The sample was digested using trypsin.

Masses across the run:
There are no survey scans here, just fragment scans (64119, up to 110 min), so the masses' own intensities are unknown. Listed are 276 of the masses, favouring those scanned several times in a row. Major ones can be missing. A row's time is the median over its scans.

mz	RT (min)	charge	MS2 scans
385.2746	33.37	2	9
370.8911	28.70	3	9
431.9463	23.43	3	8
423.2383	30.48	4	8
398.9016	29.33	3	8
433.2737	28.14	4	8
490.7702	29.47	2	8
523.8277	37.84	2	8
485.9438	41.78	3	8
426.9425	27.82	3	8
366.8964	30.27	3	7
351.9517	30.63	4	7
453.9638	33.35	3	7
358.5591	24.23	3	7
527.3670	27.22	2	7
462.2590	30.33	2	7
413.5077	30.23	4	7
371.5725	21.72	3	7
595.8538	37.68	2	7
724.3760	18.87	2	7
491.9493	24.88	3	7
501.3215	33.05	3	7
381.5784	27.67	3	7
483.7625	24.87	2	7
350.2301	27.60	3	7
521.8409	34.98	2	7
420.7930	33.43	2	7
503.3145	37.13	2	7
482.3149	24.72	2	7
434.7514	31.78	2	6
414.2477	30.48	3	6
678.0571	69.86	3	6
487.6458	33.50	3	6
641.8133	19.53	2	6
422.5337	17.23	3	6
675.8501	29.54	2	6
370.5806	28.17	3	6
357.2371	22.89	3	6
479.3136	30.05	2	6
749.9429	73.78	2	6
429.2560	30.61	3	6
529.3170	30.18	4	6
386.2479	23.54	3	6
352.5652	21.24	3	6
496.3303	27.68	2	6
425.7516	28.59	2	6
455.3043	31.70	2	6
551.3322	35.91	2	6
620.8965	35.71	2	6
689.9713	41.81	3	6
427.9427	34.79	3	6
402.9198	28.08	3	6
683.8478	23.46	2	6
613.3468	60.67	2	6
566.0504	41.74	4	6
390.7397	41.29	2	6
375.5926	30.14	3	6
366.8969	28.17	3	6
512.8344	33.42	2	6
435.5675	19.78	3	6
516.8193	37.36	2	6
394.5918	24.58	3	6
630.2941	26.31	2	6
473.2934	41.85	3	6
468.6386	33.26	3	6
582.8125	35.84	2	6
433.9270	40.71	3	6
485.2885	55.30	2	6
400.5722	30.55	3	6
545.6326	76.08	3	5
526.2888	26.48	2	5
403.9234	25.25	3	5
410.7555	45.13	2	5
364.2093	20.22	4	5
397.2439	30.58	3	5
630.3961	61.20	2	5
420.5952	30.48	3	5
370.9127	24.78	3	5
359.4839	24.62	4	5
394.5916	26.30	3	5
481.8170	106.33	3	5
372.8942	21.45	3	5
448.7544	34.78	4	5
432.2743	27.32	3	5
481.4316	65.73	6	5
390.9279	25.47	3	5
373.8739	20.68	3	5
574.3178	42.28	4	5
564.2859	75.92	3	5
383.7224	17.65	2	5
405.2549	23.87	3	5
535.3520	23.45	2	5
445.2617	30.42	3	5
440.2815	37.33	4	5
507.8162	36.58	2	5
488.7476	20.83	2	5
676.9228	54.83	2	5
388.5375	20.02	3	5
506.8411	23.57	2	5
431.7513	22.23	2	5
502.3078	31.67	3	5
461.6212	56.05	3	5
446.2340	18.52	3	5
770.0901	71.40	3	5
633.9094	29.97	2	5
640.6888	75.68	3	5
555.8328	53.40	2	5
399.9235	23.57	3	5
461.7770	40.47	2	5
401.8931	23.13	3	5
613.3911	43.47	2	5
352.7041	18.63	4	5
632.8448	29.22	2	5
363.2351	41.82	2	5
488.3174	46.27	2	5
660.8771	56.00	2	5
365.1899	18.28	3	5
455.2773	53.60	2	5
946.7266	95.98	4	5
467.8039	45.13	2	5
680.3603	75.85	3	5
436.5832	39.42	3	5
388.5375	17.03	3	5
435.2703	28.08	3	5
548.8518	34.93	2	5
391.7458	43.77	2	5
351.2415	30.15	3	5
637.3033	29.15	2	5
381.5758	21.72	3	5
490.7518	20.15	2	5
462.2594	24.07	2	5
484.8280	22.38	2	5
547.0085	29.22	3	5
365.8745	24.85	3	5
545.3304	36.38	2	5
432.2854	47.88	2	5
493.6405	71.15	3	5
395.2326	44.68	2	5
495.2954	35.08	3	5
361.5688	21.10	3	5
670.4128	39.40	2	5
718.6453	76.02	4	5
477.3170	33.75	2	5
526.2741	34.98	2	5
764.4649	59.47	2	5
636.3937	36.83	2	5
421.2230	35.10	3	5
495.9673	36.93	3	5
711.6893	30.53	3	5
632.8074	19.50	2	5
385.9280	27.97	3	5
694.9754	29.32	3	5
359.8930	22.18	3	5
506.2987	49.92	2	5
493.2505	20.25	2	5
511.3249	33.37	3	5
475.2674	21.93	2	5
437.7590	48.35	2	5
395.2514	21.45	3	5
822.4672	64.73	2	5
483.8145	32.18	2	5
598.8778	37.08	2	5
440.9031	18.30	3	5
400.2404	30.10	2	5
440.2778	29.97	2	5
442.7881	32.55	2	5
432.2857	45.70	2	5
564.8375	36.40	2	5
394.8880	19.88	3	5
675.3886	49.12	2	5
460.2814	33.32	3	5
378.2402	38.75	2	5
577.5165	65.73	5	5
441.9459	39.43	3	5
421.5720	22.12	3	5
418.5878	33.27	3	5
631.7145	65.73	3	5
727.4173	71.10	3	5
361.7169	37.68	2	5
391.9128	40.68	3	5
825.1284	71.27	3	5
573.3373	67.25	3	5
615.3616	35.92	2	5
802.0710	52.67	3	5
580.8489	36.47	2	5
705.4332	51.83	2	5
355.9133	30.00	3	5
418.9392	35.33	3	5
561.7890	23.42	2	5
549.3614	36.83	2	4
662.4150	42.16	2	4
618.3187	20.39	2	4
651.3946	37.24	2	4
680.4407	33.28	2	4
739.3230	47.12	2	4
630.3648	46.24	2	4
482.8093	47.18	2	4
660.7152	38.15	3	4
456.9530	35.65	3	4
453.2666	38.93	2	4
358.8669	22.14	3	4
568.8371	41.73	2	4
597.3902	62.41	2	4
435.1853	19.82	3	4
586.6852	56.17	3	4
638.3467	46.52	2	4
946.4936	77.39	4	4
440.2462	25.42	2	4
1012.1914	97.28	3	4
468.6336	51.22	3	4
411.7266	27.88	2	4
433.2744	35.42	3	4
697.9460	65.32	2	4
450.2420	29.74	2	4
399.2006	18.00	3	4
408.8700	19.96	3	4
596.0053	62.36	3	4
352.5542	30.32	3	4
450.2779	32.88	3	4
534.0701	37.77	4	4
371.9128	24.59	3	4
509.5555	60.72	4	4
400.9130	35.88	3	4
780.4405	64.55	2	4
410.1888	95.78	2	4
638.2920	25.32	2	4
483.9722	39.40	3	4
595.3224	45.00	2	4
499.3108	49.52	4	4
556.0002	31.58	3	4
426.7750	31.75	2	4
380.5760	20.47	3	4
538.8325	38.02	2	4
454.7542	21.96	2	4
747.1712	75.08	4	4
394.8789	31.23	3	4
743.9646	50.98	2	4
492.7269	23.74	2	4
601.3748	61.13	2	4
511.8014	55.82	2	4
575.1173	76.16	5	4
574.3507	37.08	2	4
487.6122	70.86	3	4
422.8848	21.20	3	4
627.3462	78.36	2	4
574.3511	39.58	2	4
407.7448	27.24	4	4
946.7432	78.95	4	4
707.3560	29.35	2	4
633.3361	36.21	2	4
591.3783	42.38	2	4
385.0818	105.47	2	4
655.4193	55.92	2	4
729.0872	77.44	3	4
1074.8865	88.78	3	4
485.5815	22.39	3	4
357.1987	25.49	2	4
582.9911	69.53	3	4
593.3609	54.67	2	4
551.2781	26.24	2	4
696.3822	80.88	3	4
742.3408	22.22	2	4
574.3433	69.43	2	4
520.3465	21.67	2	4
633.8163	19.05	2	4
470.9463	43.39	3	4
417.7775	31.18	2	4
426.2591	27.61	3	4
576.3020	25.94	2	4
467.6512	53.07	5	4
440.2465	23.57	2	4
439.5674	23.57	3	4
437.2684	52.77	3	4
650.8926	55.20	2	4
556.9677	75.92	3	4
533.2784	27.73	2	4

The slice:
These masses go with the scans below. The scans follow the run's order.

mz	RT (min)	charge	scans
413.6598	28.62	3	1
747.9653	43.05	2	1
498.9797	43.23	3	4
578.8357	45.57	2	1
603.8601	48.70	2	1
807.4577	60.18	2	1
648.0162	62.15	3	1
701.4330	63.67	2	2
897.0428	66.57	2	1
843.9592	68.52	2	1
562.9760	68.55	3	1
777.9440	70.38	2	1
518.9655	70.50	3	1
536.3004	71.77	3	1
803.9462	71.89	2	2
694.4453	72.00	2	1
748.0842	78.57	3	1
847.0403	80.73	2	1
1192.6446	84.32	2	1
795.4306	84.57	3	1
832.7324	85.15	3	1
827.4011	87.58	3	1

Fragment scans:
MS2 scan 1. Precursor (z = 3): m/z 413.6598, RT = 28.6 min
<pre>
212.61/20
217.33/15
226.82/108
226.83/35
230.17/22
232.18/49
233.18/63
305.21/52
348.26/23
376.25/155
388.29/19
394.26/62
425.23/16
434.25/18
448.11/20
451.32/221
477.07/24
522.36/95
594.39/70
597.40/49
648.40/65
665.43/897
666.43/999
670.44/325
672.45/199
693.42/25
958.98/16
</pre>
Fragment annotation: nothing assigned
Candidate peptides: not identified

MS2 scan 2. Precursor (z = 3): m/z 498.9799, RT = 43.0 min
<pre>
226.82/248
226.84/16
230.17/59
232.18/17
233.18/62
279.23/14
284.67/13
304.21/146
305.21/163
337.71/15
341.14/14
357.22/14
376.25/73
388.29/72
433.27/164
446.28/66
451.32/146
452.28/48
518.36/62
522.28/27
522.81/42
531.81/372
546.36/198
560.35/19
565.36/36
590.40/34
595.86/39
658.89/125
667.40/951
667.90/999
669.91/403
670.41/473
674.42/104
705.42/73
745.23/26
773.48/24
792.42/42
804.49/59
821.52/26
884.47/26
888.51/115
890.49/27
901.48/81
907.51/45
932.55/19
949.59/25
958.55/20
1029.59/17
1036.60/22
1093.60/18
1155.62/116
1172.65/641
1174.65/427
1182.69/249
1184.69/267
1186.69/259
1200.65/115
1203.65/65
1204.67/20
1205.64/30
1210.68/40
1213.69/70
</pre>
Fragment annotation: {"451.32": "y_1", "304.21": "y_2(2+)", "821.52": "y_4", "949.59": "y_5", "560.35": "y_7(2+)", "376.25": "b_1", "433.27": "b_2", "546.36": "b_3", "674.42": "b_4", "773.48": "b_5", "888.51": "b_6", "522.81": "b_7(2+)", "590.40": "y_2-17", "705.42": "y_3-17", "804.49": "y_4-17", "932.55": "y_5-17", "518.36": "a_3", "305.21": "cleaved tag"}
Candidate peptides:
#1 [TMTpro]-AGIQVDRK[TMTpro]	very high

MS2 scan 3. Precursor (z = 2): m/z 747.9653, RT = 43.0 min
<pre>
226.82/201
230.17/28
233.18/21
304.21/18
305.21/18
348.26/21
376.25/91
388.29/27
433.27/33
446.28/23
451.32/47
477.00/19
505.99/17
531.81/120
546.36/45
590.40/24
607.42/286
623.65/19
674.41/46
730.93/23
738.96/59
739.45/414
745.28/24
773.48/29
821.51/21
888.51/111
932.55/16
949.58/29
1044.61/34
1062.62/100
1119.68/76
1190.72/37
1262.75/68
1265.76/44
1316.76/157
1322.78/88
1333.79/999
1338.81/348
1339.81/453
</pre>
Same neutral mass as scan 2, in a different charge state and at about the same time. Recurring here: scan 2's b_2, b_3, b_4, b_5, b_6, y_1, y_4 and y_5.
Fragment annotation: {"451.32": "y_1", "607.42": "y_2", "821.51": "y_4", "949.58": "y_5", "1119.68": "y_7", "376.25": "b_1", "433.27": "b_2", "546.36": "b_3", "674.41": "b_4", "773.48": "b_5", "888.51": "b_6", "1044.61": "b_7", "590.40": "y_2-17", "932.55": "y_5-17", "348.26": "a_1", "738.96": "parent-18(2+)", "739.45": "parent-17(2+)", "305.21": "cleaved tag"}
Candidate peptides:
#1 [TMTpro]-AGIQVDRK[TMTpro]	very high

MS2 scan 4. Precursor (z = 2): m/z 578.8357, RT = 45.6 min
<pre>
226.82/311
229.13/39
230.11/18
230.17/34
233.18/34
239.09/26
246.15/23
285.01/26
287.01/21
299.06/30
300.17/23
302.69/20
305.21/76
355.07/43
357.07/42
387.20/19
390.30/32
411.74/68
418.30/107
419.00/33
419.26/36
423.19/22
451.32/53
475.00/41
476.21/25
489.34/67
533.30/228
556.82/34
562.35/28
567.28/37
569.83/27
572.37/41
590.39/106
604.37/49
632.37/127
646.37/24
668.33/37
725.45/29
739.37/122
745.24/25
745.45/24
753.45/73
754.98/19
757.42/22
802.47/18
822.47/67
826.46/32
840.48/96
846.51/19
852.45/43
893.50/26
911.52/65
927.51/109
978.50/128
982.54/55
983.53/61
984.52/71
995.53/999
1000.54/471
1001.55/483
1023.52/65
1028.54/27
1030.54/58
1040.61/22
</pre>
Fragment annotation: {"246.15": "y_2", "567.28": "y_5", "668.33": "y_6", "739.37": "y_7", "418.30": "b_1", "489.34": "b_2", "590.39": "b_3", "753.45": "b_4", "840.48": "b_5", "911.52": "b_6", "982.54": "b_7", "229.13": "y_2-17", "300.17": "y_3-17", "387.20": "y_4-17", "572.37": "b_3-18", "822.47": "b_5-18", "893.50": "b_6-18", "390.30": "a_1", "725.45": "a_4", "569.83": "parent-18(2+)", "230.11": "int(SAA)", "423.19": "int(ATYS)", "305.21": "cleaved tag"}
Candidate peptides:
#1 [TMTpro]-LATYSAAR	very high

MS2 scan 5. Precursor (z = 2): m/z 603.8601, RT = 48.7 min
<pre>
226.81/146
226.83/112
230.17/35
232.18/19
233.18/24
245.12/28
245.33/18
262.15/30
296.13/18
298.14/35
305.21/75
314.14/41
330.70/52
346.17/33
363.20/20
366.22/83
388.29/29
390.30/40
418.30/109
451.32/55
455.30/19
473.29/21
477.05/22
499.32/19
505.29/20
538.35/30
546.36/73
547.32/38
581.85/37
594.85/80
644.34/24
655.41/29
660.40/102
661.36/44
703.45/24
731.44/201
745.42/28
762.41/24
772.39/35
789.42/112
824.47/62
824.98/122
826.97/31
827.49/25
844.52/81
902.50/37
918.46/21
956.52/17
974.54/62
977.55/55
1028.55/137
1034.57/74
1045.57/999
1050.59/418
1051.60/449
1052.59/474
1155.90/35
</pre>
Fragment annotation: {"262.15": "y_2", "363.20": "y_3", "547.32": "y_5", "661.36": "y_6", "789.42": "y_7", "418.30": "b_1", "546.36": "b_2", "660.40": "b_3", "731.44": "b_4", "844.52": "b_5", "245.12": "y_2-17", "346.17": "y_3-17", "644.34": "y_6-17", "772.39": "y_7-17", "827.49": "b_5-17", "390.30": "a_1", "703.45": "a_4", "594.85": "parent-18(2+)", "314.14": "int(QNA)", "305.21": "cleaved tag"}
Candidate peptides:
#1 [TMTpro]-LQNAITSR	very high

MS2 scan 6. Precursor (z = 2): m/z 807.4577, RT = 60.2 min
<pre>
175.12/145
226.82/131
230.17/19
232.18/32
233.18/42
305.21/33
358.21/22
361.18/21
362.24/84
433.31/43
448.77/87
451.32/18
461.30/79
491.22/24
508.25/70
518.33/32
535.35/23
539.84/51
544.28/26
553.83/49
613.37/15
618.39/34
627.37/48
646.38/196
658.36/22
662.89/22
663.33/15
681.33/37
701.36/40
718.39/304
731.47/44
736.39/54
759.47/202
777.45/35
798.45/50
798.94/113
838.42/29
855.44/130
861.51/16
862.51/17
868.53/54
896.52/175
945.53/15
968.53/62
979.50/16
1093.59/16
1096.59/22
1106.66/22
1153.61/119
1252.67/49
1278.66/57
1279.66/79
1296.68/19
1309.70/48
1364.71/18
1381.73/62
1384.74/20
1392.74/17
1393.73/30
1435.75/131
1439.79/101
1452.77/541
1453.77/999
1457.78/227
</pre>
Fragment annotation: {"175.12": "y_1", "361.18": "y_3", "508.25": "y_4", "718.39": "y_6", "855.44": "y_7", "968.53": "y_8", "1096.59": "y_9", "1153.61": "y_10", "1252.67": "y_11", "362.24": "b_1", "461.30": "b_2", "518.33": "b_3", "646.38": "b_4", "759.47": "b_5", "896.52": "b_6", "448.77": "b_6(2+)", "1106.66": "b_8", "553.83": "b_8(2+)", "627.37": "b_9(2+)", "662.89": "b_10(2+)", "1439.79": "b_11", "491.22": "y_4-17", "701.36": "y_6-17", "838.42": "y_7-17", "433.31": "a_2", "618.39": "a_4", "731.47": "a_5", "868.53": "a_6", "798.45": "parent-18(2+)", "798.94": "parent-17(2+)", "358.21": "int(PIF)", "544.28": "int(PIFAD)", "305.21": "cleaved tag"}
Candidate peptides:
#1 [TMTpro]-GVGQIHPIFADR	very high

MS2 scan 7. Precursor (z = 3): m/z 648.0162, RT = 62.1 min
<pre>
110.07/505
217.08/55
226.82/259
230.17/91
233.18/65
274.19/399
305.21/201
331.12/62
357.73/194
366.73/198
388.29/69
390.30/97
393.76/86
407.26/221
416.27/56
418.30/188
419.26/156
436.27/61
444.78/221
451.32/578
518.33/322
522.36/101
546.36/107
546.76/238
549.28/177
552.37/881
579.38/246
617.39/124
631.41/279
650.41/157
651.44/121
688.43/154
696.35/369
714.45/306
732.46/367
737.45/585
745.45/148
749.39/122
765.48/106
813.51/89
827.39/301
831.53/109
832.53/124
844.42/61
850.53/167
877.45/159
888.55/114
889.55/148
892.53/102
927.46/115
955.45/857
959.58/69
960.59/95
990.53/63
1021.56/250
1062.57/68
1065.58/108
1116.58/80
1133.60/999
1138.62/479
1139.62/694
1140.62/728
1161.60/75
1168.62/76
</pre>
Fragment annotation: {"451.32": "y_1", "522.36": "y_2", "579.38": "y_3", "650.41": "y_4", "737.45": "y_5", "850.53": "y_6", "549.28": "b_2", "696.35": "b_3", "827.39": "b_4", "955.45": "b_5", "546.76": "b_6(2+)", "927.46": "a_5", "110.07": "immonium H", "305.21": "cleaved tag"}
Candidate peptides:
#1 [TMTpro]-EDFMQHISAGAK[TMTpro]	very high
Likely interfering peptide: [TMTpro]-NVLTVGASENVTK[TMTpro] [z=3] - b_2 518.33, y_2 552.37, b_3 631.41, y_3 651.44, b_4 732.46, y_4 765.48, b_5 831.53, b_6 888.55, b_7 959.58

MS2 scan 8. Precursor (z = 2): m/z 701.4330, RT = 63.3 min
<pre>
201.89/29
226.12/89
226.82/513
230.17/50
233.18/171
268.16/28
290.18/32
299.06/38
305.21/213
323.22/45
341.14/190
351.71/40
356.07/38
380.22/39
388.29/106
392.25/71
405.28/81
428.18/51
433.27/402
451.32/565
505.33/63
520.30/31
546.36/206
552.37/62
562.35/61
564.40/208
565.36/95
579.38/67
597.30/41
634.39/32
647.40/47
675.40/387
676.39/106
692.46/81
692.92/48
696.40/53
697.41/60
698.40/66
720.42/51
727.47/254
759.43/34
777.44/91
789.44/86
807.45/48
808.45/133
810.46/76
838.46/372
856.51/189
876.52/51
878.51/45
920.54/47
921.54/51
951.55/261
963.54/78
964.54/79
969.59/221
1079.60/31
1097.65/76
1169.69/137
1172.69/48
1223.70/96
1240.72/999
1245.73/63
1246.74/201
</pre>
Fragment annotation: nothing assigned
Candidate peptides: unassigned

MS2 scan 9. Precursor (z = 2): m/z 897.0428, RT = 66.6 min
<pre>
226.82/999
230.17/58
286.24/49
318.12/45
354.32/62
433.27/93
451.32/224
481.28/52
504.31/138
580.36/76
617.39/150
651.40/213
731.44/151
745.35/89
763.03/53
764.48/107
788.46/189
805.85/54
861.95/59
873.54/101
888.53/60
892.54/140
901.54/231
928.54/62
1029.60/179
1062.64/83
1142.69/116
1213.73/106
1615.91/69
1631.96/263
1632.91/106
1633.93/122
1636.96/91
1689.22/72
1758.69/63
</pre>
Fragment annotation: {"451.32": "y_1", "580.36": "y_2", "651.40": "y_3", "764.48": "y_4", "892.54": "y_5", "1062.64": "y_7", "433.27": "b_2", "504.31": "b_3", "617.39": "b_4", "731.44": "b_5", "788.46": "b_6", "901.54": "b_7", "1029.60": "b_8", "1142.69": "b_9", "1213.73": "b_10", "873.54": "a_7", "888.53": "parent-17(2+)"}
Candidate peptides:
#1 [TMTpro]-GAALNGIQIAEK[TMTpro]	very high

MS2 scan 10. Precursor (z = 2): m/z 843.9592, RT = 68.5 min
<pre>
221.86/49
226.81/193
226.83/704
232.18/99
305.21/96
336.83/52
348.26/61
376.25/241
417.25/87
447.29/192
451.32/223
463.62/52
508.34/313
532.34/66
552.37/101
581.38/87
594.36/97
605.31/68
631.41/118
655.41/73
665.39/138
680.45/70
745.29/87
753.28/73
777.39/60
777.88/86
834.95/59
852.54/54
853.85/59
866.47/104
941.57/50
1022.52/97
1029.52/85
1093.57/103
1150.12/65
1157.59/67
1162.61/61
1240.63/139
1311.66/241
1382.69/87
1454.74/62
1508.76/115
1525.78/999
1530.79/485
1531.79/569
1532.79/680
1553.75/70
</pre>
Fragment annotation: {"417.25": "y_3", "1022.52": "y_8", "1093.57": "y_9", "1240.63": "y_10", "1311.66": "y_11", "376.25": "b_1", "447.29": "b_2", "594.36": "b_3", "665.39": "b_4", "866.47": "b_6", "1029.52": "b_7", "1157.59": "b_8", "348.26": "a_1", "834.95": "parent-18(2+)", "305.21": "cleaved tag"}
Candidate peptides:
#1 [TMTpro]-AAFASNYQILER	very high

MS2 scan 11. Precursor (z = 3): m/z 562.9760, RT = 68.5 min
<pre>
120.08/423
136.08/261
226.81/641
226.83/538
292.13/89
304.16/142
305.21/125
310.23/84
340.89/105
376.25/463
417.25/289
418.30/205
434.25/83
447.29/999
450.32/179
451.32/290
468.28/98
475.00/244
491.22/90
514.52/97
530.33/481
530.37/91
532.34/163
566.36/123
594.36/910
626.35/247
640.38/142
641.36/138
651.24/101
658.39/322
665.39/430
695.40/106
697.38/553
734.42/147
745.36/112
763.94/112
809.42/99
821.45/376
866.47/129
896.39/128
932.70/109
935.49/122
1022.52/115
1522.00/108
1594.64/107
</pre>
The same neutral mass as scan 10, at another charge and at about the same time. The peaks in common include scan 10's b_1, b_2, b_3, b_4, b_6, y_3 and y_8.
Fragment annotation: {"304.16": "y_2", "417.25": "y_3", "530.33": "y_4", "658.39": "y_5", "821.45": "y_6", "935.49": "y_7", "1022.52": "y_8", "376.25": "b_1", "447.29": "b_2", "594.36": "b_3", "665.39": "b_4", "866.47": "b_6", "640.38": "y_5-18", "641.36": "y_5-17", "734.42": "b_5-18", "566.36": "a_3", "292.13": "int(YQ)", "120.08": "immonium F", "136.08": "immonium Y", "305.21": "cleaved tag"}
Candidate peptides:
#1 [TMTpro]-AAFASNYQILER	very high

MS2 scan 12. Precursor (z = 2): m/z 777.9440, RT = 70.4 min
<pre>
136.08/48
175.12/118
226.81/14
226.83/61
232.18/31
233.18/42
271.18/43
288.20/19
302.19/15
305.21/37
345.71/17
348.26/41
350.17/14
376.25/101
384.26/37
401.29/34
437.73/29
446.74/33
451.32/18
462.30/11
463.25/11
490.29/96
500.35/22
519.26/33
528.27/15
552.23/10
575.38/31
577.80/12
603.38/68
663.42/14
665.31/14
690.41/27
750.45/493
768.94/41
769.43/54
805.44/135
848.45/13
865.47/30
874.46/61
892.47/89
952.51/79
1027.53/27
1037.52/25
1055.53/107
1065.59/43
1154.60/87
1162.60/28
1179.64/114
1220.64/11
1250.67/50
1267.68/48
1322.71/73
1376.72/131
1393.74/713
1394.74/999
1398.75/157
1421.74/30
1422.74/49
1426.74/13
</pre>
Fragment annotation: {"175.12": "y_1", "288.20": "y_2", "401.29": "y_3", "500.35": "y_4", "663.42": "y_5", "750.45": "y_6", "865.47": "y_7", "952.51": "y_8", "1065.59": "y_9", "1179.64": "y_10", "376.25": "b_1", "490.29": "b_2", "603.38": "b_3", "690.41": "b_4", "805.44": "b_5", "892.47": "b_6", "1055.53": "b_7", "1154.60": "b_8", "1267.68": "b_9", "271.18": "y_2-17", "384.26": "y_3-17", "848.45": "y_7-17", "1162.60": "y_10-17", "874.46": "b_6-18", "1037.52": "b_7-18", "348.26": "a_1", "462.30": "a_2", "575.38": "a_3", "1027.53": "a_7", "768.94": "parent-18(2+)", "769.43": "parent-17(2+)", "350.17": "int(SYV)", "463.25": "int(SYVL)", "136.08": "immonium Y", "305.21": "cleaved tag"}
Candidate peptides:
#1 [TMTpro]-ANISDSYVLLR	very high

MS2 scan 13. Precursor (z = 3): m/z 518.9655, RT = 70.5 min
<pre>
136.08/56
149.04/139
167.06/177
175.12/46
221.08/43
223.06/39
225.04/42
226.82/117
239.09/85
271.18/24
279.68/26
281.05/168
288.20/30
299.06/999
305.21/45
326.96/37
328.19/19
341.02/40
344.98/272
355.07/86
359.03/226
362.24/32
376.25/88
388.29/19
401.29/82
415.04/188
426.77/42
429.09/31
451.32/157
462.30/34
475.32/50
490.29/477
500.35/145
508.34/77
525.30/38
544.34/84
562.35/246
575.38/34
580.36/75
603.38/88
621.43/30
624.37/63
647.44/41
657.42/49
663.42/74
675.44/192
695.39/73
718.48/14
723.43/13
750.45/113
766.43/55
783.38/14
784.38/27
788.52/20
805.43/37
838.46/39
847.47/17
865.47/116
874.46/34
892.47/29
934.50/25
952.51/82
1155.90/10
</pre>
The same neutral mass as scan 12, in a different charge state and at about the same time. Shared peaks include scan 12's y_1, y_2, y_3, y_4, y_5, y_6, y_7 and y_8.
Fragment annotation: {"175.12": "y_1", "288.20": "y_2", "401.29": "y_3", "500.35": "y_4", "663.42": "y_5", "750.45": "y_6", "865.47": "y_7", "952.51": "y_8", "376.25": "b_1", "490.29": "b_2", "603.38": "b_3", "805.43": "b_5", "892.47": "b_6", "271.18": "y_2-17", "847.47": "y_7-18", "934.50": "y_8-18", "874.46": "b_6-18", "462.30": "a_2", "575.38": "a_3", "136.08": "immonium Y", "305.21": "cleaved tag"}
Candidate peptides:
#1 [TMTpro]-ANISDSYVLLR	very high
Likely interfering peptide: [TMTpro]-GYVVDPLGK[TMTpro] [z=3] - y_1 451.32, y_2 508.34, b_2 525.30, y_3 621.43, b_3 624.37, y_4 718.48, b_4 723.43, b_5 838.46

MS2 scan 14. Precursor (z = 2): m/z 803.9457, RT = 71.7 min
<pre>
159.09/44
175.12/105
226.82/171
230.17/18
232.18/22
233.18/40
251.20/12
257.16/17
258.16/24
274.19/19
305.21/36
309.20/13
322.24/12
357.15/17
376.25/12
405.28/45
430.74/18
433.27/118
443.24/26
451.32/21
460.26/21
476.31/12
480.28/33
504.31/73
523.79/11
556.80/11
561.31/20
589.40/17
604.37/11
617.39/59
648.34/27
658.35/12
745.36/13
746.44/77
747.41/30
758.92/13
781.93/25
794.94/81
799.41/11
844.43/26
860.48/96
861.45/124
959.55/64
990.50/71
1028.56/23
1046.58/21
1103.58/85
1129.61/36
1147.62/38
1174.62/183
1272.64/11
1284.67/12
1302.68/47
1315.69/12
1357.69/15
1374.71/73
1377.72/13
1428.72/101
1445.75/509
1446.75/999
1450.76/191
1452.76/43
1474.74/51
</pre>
Fragment annotation: {"175.12": "y_1", "274.19": "y_2", "460.26": "y_3", "561.31": "y_4", "648.34": "y_5", "747.41": "y_6", "861.45": "y_7", "990.50": "y_8", "1103.58": "y_9", "1174.62": "y_10", "433.27": "b_1", "504.31": "b_2", "617.39": "b_3", "746.44": "b_4", "860.48": "b_5", "959.55": "b_6", "1046.58": "b_7", "1147.62": "b_8", "257.16": "y_2-17", "443.24": "y_3-17", "844.43": "y_7-17", "1028.56": "b_7-18", "1129.61": "b_8-18", "1315.69": "b_9-18", "405.28": "a_1", "476.31": "a_2", "589.40": "a_3", "794.94": "parent-18(2+)", "159.09": "immonium W", "305.21": "cleaved tag"}
Candidate peptides:
#1 [TMTpro]-QALENVSTWVR	very high

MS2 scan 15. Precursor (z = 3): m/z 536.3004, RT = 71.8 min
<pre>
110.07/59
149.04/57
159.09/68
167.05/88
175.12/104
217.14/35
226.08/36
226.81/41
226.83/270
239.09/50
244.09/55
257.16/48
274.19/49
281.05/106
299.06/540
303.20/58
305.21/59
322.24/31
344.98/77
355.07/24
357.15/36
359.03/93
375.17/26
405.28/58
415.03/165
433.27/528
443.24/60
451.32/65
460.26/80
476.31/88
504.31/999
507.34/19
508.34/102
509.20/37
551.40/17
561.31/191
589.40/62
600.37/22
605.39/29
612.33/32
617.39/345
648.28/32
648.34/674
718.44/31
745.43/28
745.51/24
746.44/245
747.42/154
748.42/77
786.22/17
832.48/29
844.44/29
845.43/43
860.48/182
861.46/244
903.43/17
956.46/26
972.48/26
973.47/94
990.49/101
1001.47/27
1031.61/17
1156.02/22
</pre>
Same neutral mass as scan 14, in a different charge state and at about the same time. The peaks in common include scan 14's b_5, y_1, y_2, y_3, y_4, y_5, y_7 and y_8.
Fragment annotation: {"175.12": "y_1", "274.19": "y_2", "460.26": "y_3", "561.31": "y_4", "648.34": "y_5", "861.46": "y_7", "990.49": "y_8", "433.27": "b_1", "504.31": "b_2", "617.39": "b_3", "746.44": "b_4", "860.48": "b_5", "257.16": "y_2-17", "443.24": "y_3-17", "972.48": "y_8-18", "973.47": "y_8-17", "600.37": "b_3-17", "405.28": "a_1", "476.31": "a_2", "589.40": "a_3", "718.44": "a_4", "832.48": "a_5", "226.08": "int(EN-18)", "244.09": "int(EN)", "159.09": "immonium W", "305.21": "cleaved tag"}
Candidate peptides:
#1 [TMTpro]-QALENVSTWVR	very high

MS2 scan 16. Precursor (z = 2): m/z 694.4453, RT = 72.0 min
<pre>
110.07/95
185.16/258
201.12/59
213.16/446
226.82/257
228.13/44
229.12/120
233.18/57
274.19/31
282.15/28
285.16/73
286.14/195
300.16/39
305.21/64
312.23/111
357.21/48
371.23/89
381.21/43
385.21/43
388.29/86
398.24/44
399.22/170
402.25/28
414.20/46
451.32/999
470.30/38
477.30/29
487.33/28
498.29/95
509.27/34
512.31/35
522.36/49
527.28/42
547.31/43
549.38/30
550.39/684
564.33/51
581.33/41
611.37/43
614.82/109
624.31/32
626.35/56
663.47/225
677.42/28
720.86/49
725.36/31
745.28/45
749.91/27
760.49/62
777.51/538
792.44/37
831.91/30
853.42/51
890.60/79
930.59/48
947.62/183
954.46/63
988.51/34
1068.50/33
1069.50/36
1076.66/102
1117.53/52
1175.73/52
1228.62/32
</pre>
Fragment annotation: {"451.32": "y_1", "550.39": "y_2", "663.47": "y_3", "777.51": "y_4", "890.60": "y_5", "947.62": "y_6", "1076.66": "y_7", "1175.73": "y_8", "213.16": "b_2", "312.23": "b_3", "498.29": "b_5", "611.37": "b_6", "760.49": "y_4-17", "930.59": "y_6-17", "185.16": "a_2", "470.30": "a_5", "201.12": "int(VE-28)", "228.13": "int(IN)", "229.12": "int(VE)", "282.15": "int(EGI-18)", "285.16": "int(GIN)", "286.14": "int(VEG)", "300.16": "int(EGI)", "398.24": "int(GINL)", "399.22": "int(IVEG)", "414.20": "int(EGIN)", "305.21": "cleaved tag"}
Candidate peptides:
#1 VIVEGINLVK[TMTpro]	very high

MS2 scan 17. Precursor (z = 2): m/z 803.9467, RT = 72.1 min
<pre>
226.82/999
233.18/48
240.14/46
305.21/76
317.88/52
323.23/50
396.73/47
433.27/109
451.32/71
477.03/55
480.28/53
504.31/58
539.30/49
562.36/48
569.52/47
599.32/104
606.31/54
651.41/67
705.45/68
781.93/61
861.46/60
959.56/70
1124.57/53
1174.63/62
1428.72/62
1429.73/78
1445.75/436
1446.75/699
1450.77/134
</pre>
Same neutral mass as scan 15, at another charge and at about the same time. Recurring here: that scan's b_1, b_2 and y_7.
Fragment annotation: {"861.46": "y_7", "1174.63": "y_10", "433.27": "b_1", "504.31": "b_2", "959.56": "b_6", "305.21": "cleaved tag"}
Candidate peptides:
#1 [TMTpro]-QALENVSTWVR	high

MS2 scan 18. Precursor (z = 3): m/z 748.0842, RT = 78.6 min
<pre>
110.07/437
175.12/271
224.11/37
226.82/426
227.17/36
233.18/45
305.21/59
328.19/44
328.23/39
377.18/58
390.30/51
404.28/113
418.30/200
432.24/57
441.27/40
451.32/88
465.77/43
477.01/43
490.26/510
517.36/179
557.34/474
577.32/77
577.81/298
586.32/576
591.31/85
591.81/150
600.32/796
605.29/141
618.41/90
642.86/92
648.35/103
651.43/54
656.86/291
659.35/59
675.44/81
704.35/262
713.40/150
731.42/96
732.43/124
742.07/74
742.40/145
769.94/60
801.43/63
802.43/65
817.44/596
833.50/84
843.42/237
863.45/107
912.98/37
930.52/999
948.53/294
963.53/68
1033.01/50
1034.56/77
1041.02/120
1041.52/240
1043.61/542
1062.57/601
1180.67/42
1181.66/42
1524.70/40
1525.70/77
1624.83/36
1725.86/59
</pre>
Fragment annotation: {"175.12": "y_1", "377.18": "y_3", "490.26": "y_4", "605.29": "y_5", "704.35": "y_6", "817.44": "y_7", "930.52": "y_8", "465.77": "y_8(2+)", "1043.61": "y_9", "1180.67": "y_10", "1624.83": "y_15", "1725.86": "y_16", "912.98": "y_17(2+)", "418.30": "b_1", "517.36": "b_2", "618.41": "b_3", "675.44": "b_4", "833.50": "b_6", "948.53": "b_7", "1062.57": "b_8", "600.32": "b_9(2+)", "656.86": "b_10(2+)", "713.40": "b_11(2+)", "769.94": "b_12(2+)", "1034.56": "b_17(2+)", "591.31": "b_9-18(2+)", "591.81": "b_9-17(2+)", "648.35": "b_10-17(2+)", "390.30": "a_1", "742.40": "parent-17(3+)", "227.17": "int(LI)", "328.19": "int(LVD)", "441.27": "int(ILVD)", "110.07": "immonium H", "305.21": "cleaved tag", "1181.66": "y_10 13C"}
Candidate peptides:
#1 [TMTpro]-LVTGGTDNHLILVDLSDR	very high

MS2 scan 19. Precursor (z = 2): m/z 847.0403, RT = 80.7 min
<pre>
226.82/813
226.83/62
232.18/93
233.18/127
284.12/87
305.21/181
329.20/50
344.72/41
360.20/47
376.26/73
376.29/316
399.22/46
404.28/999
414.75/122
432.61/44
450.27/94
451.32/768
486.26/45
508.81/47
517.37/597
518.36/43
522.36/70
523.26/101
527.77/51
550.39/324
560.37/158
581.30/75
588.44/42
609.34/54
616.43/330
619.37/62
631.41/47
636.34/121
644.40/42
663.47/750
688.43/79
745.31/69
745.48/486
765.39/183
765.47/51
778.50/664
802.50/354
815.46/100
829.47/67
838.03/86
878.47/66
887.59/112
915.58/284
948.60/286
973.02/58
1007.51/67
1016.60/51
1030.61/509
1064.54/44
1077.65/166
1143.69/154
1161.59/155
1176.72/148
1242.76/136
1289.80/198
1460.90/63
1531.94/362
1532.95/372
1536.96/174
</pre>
Against scan 16, this peptide measures about 305.19 Da heavier. The peaks in common include scan 16's y_1, y_2 and y_3.
Fragment annotation: {"451.32": "y_1", "550.39": "y_2", "663.47": "y_3", "778.50": "y_4", "948.60": "y_6", "1077.65": "y_7", "1176.72": "y_8", "1289.80": "y_9", "404.28": "b_1", "517.37": "b_2", "616.43": "b_3", "745.48": "b_4", "802.50": "b_5", "915.58": "b_6", "1030.61": "b_7", "1143.69": "b_8", "1242.76": "b_9", "376.29": "a_1", "588.44": "a_3", "838.03": "parent-18(2+)", "399.22": "int(IVEG)", "305.21": "cleaved tag"}
Candidate peptides:
#1 [TMTpro]-VIVEGIN[Deamidated]LVK[TMTpro]	very high

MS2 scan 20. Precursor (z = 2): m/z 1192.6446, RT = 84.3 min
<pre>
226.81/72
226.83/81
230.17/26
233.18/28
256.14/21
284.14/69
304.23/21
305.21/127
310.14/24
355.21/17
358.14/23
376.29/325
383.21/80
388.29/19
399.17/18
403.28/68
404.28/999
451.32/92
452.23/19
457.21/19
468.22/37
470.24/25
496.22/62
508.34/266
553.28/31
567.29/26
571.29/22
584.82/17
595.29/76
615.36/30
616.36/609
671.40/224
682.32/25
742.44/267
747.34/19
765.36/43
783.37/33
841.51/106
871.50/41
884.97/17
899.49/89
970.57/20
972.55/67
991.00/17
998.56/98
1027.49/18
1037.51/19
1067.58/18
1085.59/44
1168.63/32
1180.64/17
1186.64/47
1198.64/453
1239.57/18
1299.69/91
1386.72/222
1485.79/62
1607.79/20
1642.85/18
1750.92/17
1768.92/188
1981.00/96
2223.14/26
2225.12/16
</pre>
Fragment annotation: {"451.32": "y_1", "508.34": "y_2", "671.40": "y_3", "742.44": "y_4", "841.51": "y_5", "972.55": "y_6", "1198.64": "y_8", "1299.69": "y_9", "1386.72": "y_10", "1485.79": "y_11", "1768.92": "y_13", "884.97": "y_13(2+)", "1981.00": "y_15", "991.00": "y_15(2+)", "404.28": "b_1", "616.36": "b_3", "899.49": "b_5", "998.56": "b_6", "1085.59": "b_7", "1186.64": "b_8", "1642.85": "b_12", "1180.64": "y_8-18", "1750.92": "y_13-18", "1067.58": "b_7-18", "1168.63": "b_8-18", "376.29": "a_1", "871.50": "a_5", "970.57": "a_6", "256.14": "int(PW-28)", "284.14": "int(PW)", "310.14": "int(PDP)", "358.14": "int(PEM)", "383.21": "int(PWV)", "399.17": "int(DPW)", "457.21": "int(PEMV)", "470.24": "int(PWVS)", "496.22": "int(PDPW)", "571.29": "int(PWVST)", "595.29": "int(PDPWV)", "682.32": "int(PDPWVS)", "305.21": "cleaved tag"}
Candidate peptides:
#1 [TMTpro]-VPDPWVSTPEMVAYGK[TMTpro]	very high

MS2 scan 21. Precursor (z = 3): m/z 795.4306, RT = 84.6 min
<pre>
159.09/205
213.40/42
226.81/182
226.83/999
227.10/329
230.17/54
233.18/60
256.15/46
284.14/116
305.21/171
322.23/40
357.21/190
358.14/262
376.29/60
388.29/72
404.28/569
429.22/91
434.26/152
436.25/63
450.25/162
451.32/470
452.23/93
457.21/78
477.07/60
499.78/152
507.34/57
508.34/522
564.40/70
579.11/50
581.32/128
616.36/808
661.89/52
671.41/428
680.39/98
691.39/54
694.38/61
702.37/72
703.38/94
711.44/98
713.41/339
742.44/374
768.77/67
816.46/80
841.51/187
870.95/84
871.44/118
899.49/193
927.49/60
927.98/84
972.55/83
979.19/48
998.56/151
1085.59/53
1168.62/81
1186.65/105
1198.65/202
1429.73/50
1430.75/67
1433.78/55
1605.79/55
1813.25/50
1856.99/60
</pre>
The same neutral mass as scan 20, in a different charge state and at about the same time. Shared peaks include that scan's b_8, y_1, y_2, y_3, y_4, y_5, y_6 and y_8.
Fragment annotation: {"451.32": "y_1", "508.34": "y_2", "671.41": "y_3", "742.44": "y_4", "841.51": "y_5", "972.55": "y_6", "1198.65": "y_8", "404.28": "b_1", "616.36": "b_3", "713.41": "b_4", "899.49": "b_5", "998.56": "b_6", "1085.59": "b_7", "1186.65": "b_8", "1168.62": "b_8-18", "376.29": "a_1", "227.10": "int(PE)", "256.15": "int(PW-28)", "284.14": "int(PW)", "358.14": "int(PEM)", "457.21": "int(PEMV)", "159.09": "immonium W", "305.21": "cleaved tag"}
Candidate peptides:
#1 [TMTpro]-VPDPWVSTPEMVAYGK[TMTpro]	very high

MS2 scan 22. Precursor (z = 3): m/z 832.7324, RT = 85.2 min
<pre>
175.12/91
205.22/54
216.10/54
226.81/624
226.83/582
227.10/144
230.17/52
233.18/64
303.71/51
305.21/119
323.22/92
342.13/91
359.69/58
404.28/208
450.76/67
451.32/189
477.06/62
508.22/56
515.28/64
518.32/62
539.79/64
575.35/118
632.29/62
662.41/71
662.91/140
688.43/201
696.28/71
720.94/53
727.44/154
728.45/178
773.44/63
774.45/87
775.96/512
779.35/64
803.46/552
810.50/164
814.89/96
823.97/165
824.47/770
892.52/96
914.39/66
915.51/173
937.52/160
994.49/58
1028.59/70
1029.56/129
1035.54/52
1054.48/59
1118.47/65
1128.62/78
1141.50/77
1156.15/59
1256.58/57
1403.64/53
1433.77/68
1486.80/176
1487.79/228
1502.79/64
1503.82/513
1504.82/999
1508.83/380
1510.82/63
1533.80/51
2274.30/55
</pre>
Fragment annotation: {"175.12": "y_1", "508.22": "y_4", "696.28": "y_6", "914.39": "y_8", "1118.47": "y_10", "518.32": "b_2", "575.35": "b_3", "688.43": "b_4", "803.46": "b_5", "1029.56": "b_7", "1128.62": "b_8", "632.29": "y_6-64", "779.35": "y_7-64", "1054.48": "y_10-64", "1141.50": "y_11-64", "1403.64": "y_13-64", "305.21": "cleaved tag"}
Candidate peptides:
#1 [TMTpro]-NVGIDPEVYSGFAFGMGM[Oxidation]ER	moderate

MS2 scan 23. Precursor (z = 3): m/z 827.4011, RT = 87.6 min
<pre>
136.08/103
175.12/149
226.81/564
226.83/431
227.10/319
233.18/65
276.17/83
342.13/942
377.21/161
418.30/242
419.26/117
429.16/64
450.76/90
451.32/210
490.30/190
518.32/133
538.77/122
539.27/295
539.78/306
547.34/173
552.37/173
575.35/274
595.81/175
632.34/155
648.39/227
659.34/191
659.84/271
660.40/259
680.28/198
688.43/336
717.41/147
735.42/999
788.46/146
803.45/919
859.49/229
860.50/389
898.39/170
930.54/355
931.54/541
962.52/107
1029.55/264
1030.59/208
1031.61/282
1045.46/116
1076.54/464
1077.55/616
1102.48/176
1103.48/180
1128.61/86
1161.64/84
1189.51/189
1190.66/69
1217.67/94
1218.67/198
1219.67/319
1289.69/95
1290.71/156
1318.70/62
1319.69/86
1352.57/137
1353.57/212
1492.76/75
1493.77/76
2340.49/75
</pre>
Fragment annotation: {"175.12": "y_1", "680.28": "y_6", "898.39": "y_8", "1045.46": "y_9", "1102.48": "y_10", "1189.51": "y_11", "1352.57": "y_12", "419.26": "b_1", "518.32": "b_2", "575.35": "b_3", "688.43": "b_4", "803.45": "b_5", "1029.55": "b_7", "1128.61": "b_8", "342.13": "int(DPE)", "136.08": "immonium Y", "1103.48": "y_10 13C", "1353.57": "y_12 13C"}
Candidate peptides:
#1 [TMTpro]-NVGIDPEVYSGFAFGMGMER	very high

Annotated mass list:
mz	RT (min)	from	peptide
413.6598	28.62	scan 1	not assigned
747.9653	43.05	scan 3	[TMTpro]-AGIQVDRK[TMTpro]
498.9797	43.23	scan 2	[TMTpro]-AGIQVDRK[TMTpro]
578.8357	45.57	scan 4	[TMTpro]-LATYSAAR
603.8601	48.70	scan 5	[TMTpro]-LQNAITSR
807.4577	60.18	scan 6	[TMTpro]-GVGQIHPIFADR
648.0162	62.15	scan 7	[TMTpro]-EDFMQHISAGAK[TMTpro]
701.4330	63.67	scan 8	not assigned
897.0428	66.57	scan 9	[TMTpro]-GAALNGIQIAEK[TMTpro]
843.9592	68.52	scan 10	[TMTpro]-AAFASNYQILER
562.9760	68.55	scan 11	[TMTpro]-AAFASNYQILER
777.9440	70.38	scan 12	[TMTpro]-ANISDSYVLLR
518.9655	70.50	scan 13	[TMTpro]-ANISDSYVLLR
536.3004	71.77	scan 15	[TMTpro]-QALENVSTWVR
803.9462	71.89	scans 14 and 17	[TMTpro]-QALENVSTWVR
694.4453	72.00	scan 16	VIVEGINLVK[TMTpro]
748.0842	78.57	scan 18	[TMTpro]-LVTGGTDNHLILVDLSDR
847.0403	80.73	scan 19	[TMTpro]-VIVEGIN[Deamidated]LVK[TMTpro]
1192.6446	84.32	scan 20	[TMTpro]-VPDPWVSTPEMVAYGK[TMTpro]
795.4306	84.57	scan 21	[TMTpro]-VPDPWVSTPEMVAYGK[TMTpro]
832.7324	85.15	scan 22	[TMTpro]-NVGIDPEVYSGFAFGMGM[Oxidation]ER (uncertain)
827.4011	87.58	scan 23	[TMTpro]-NVGIDPEVYSGFAFGMGMER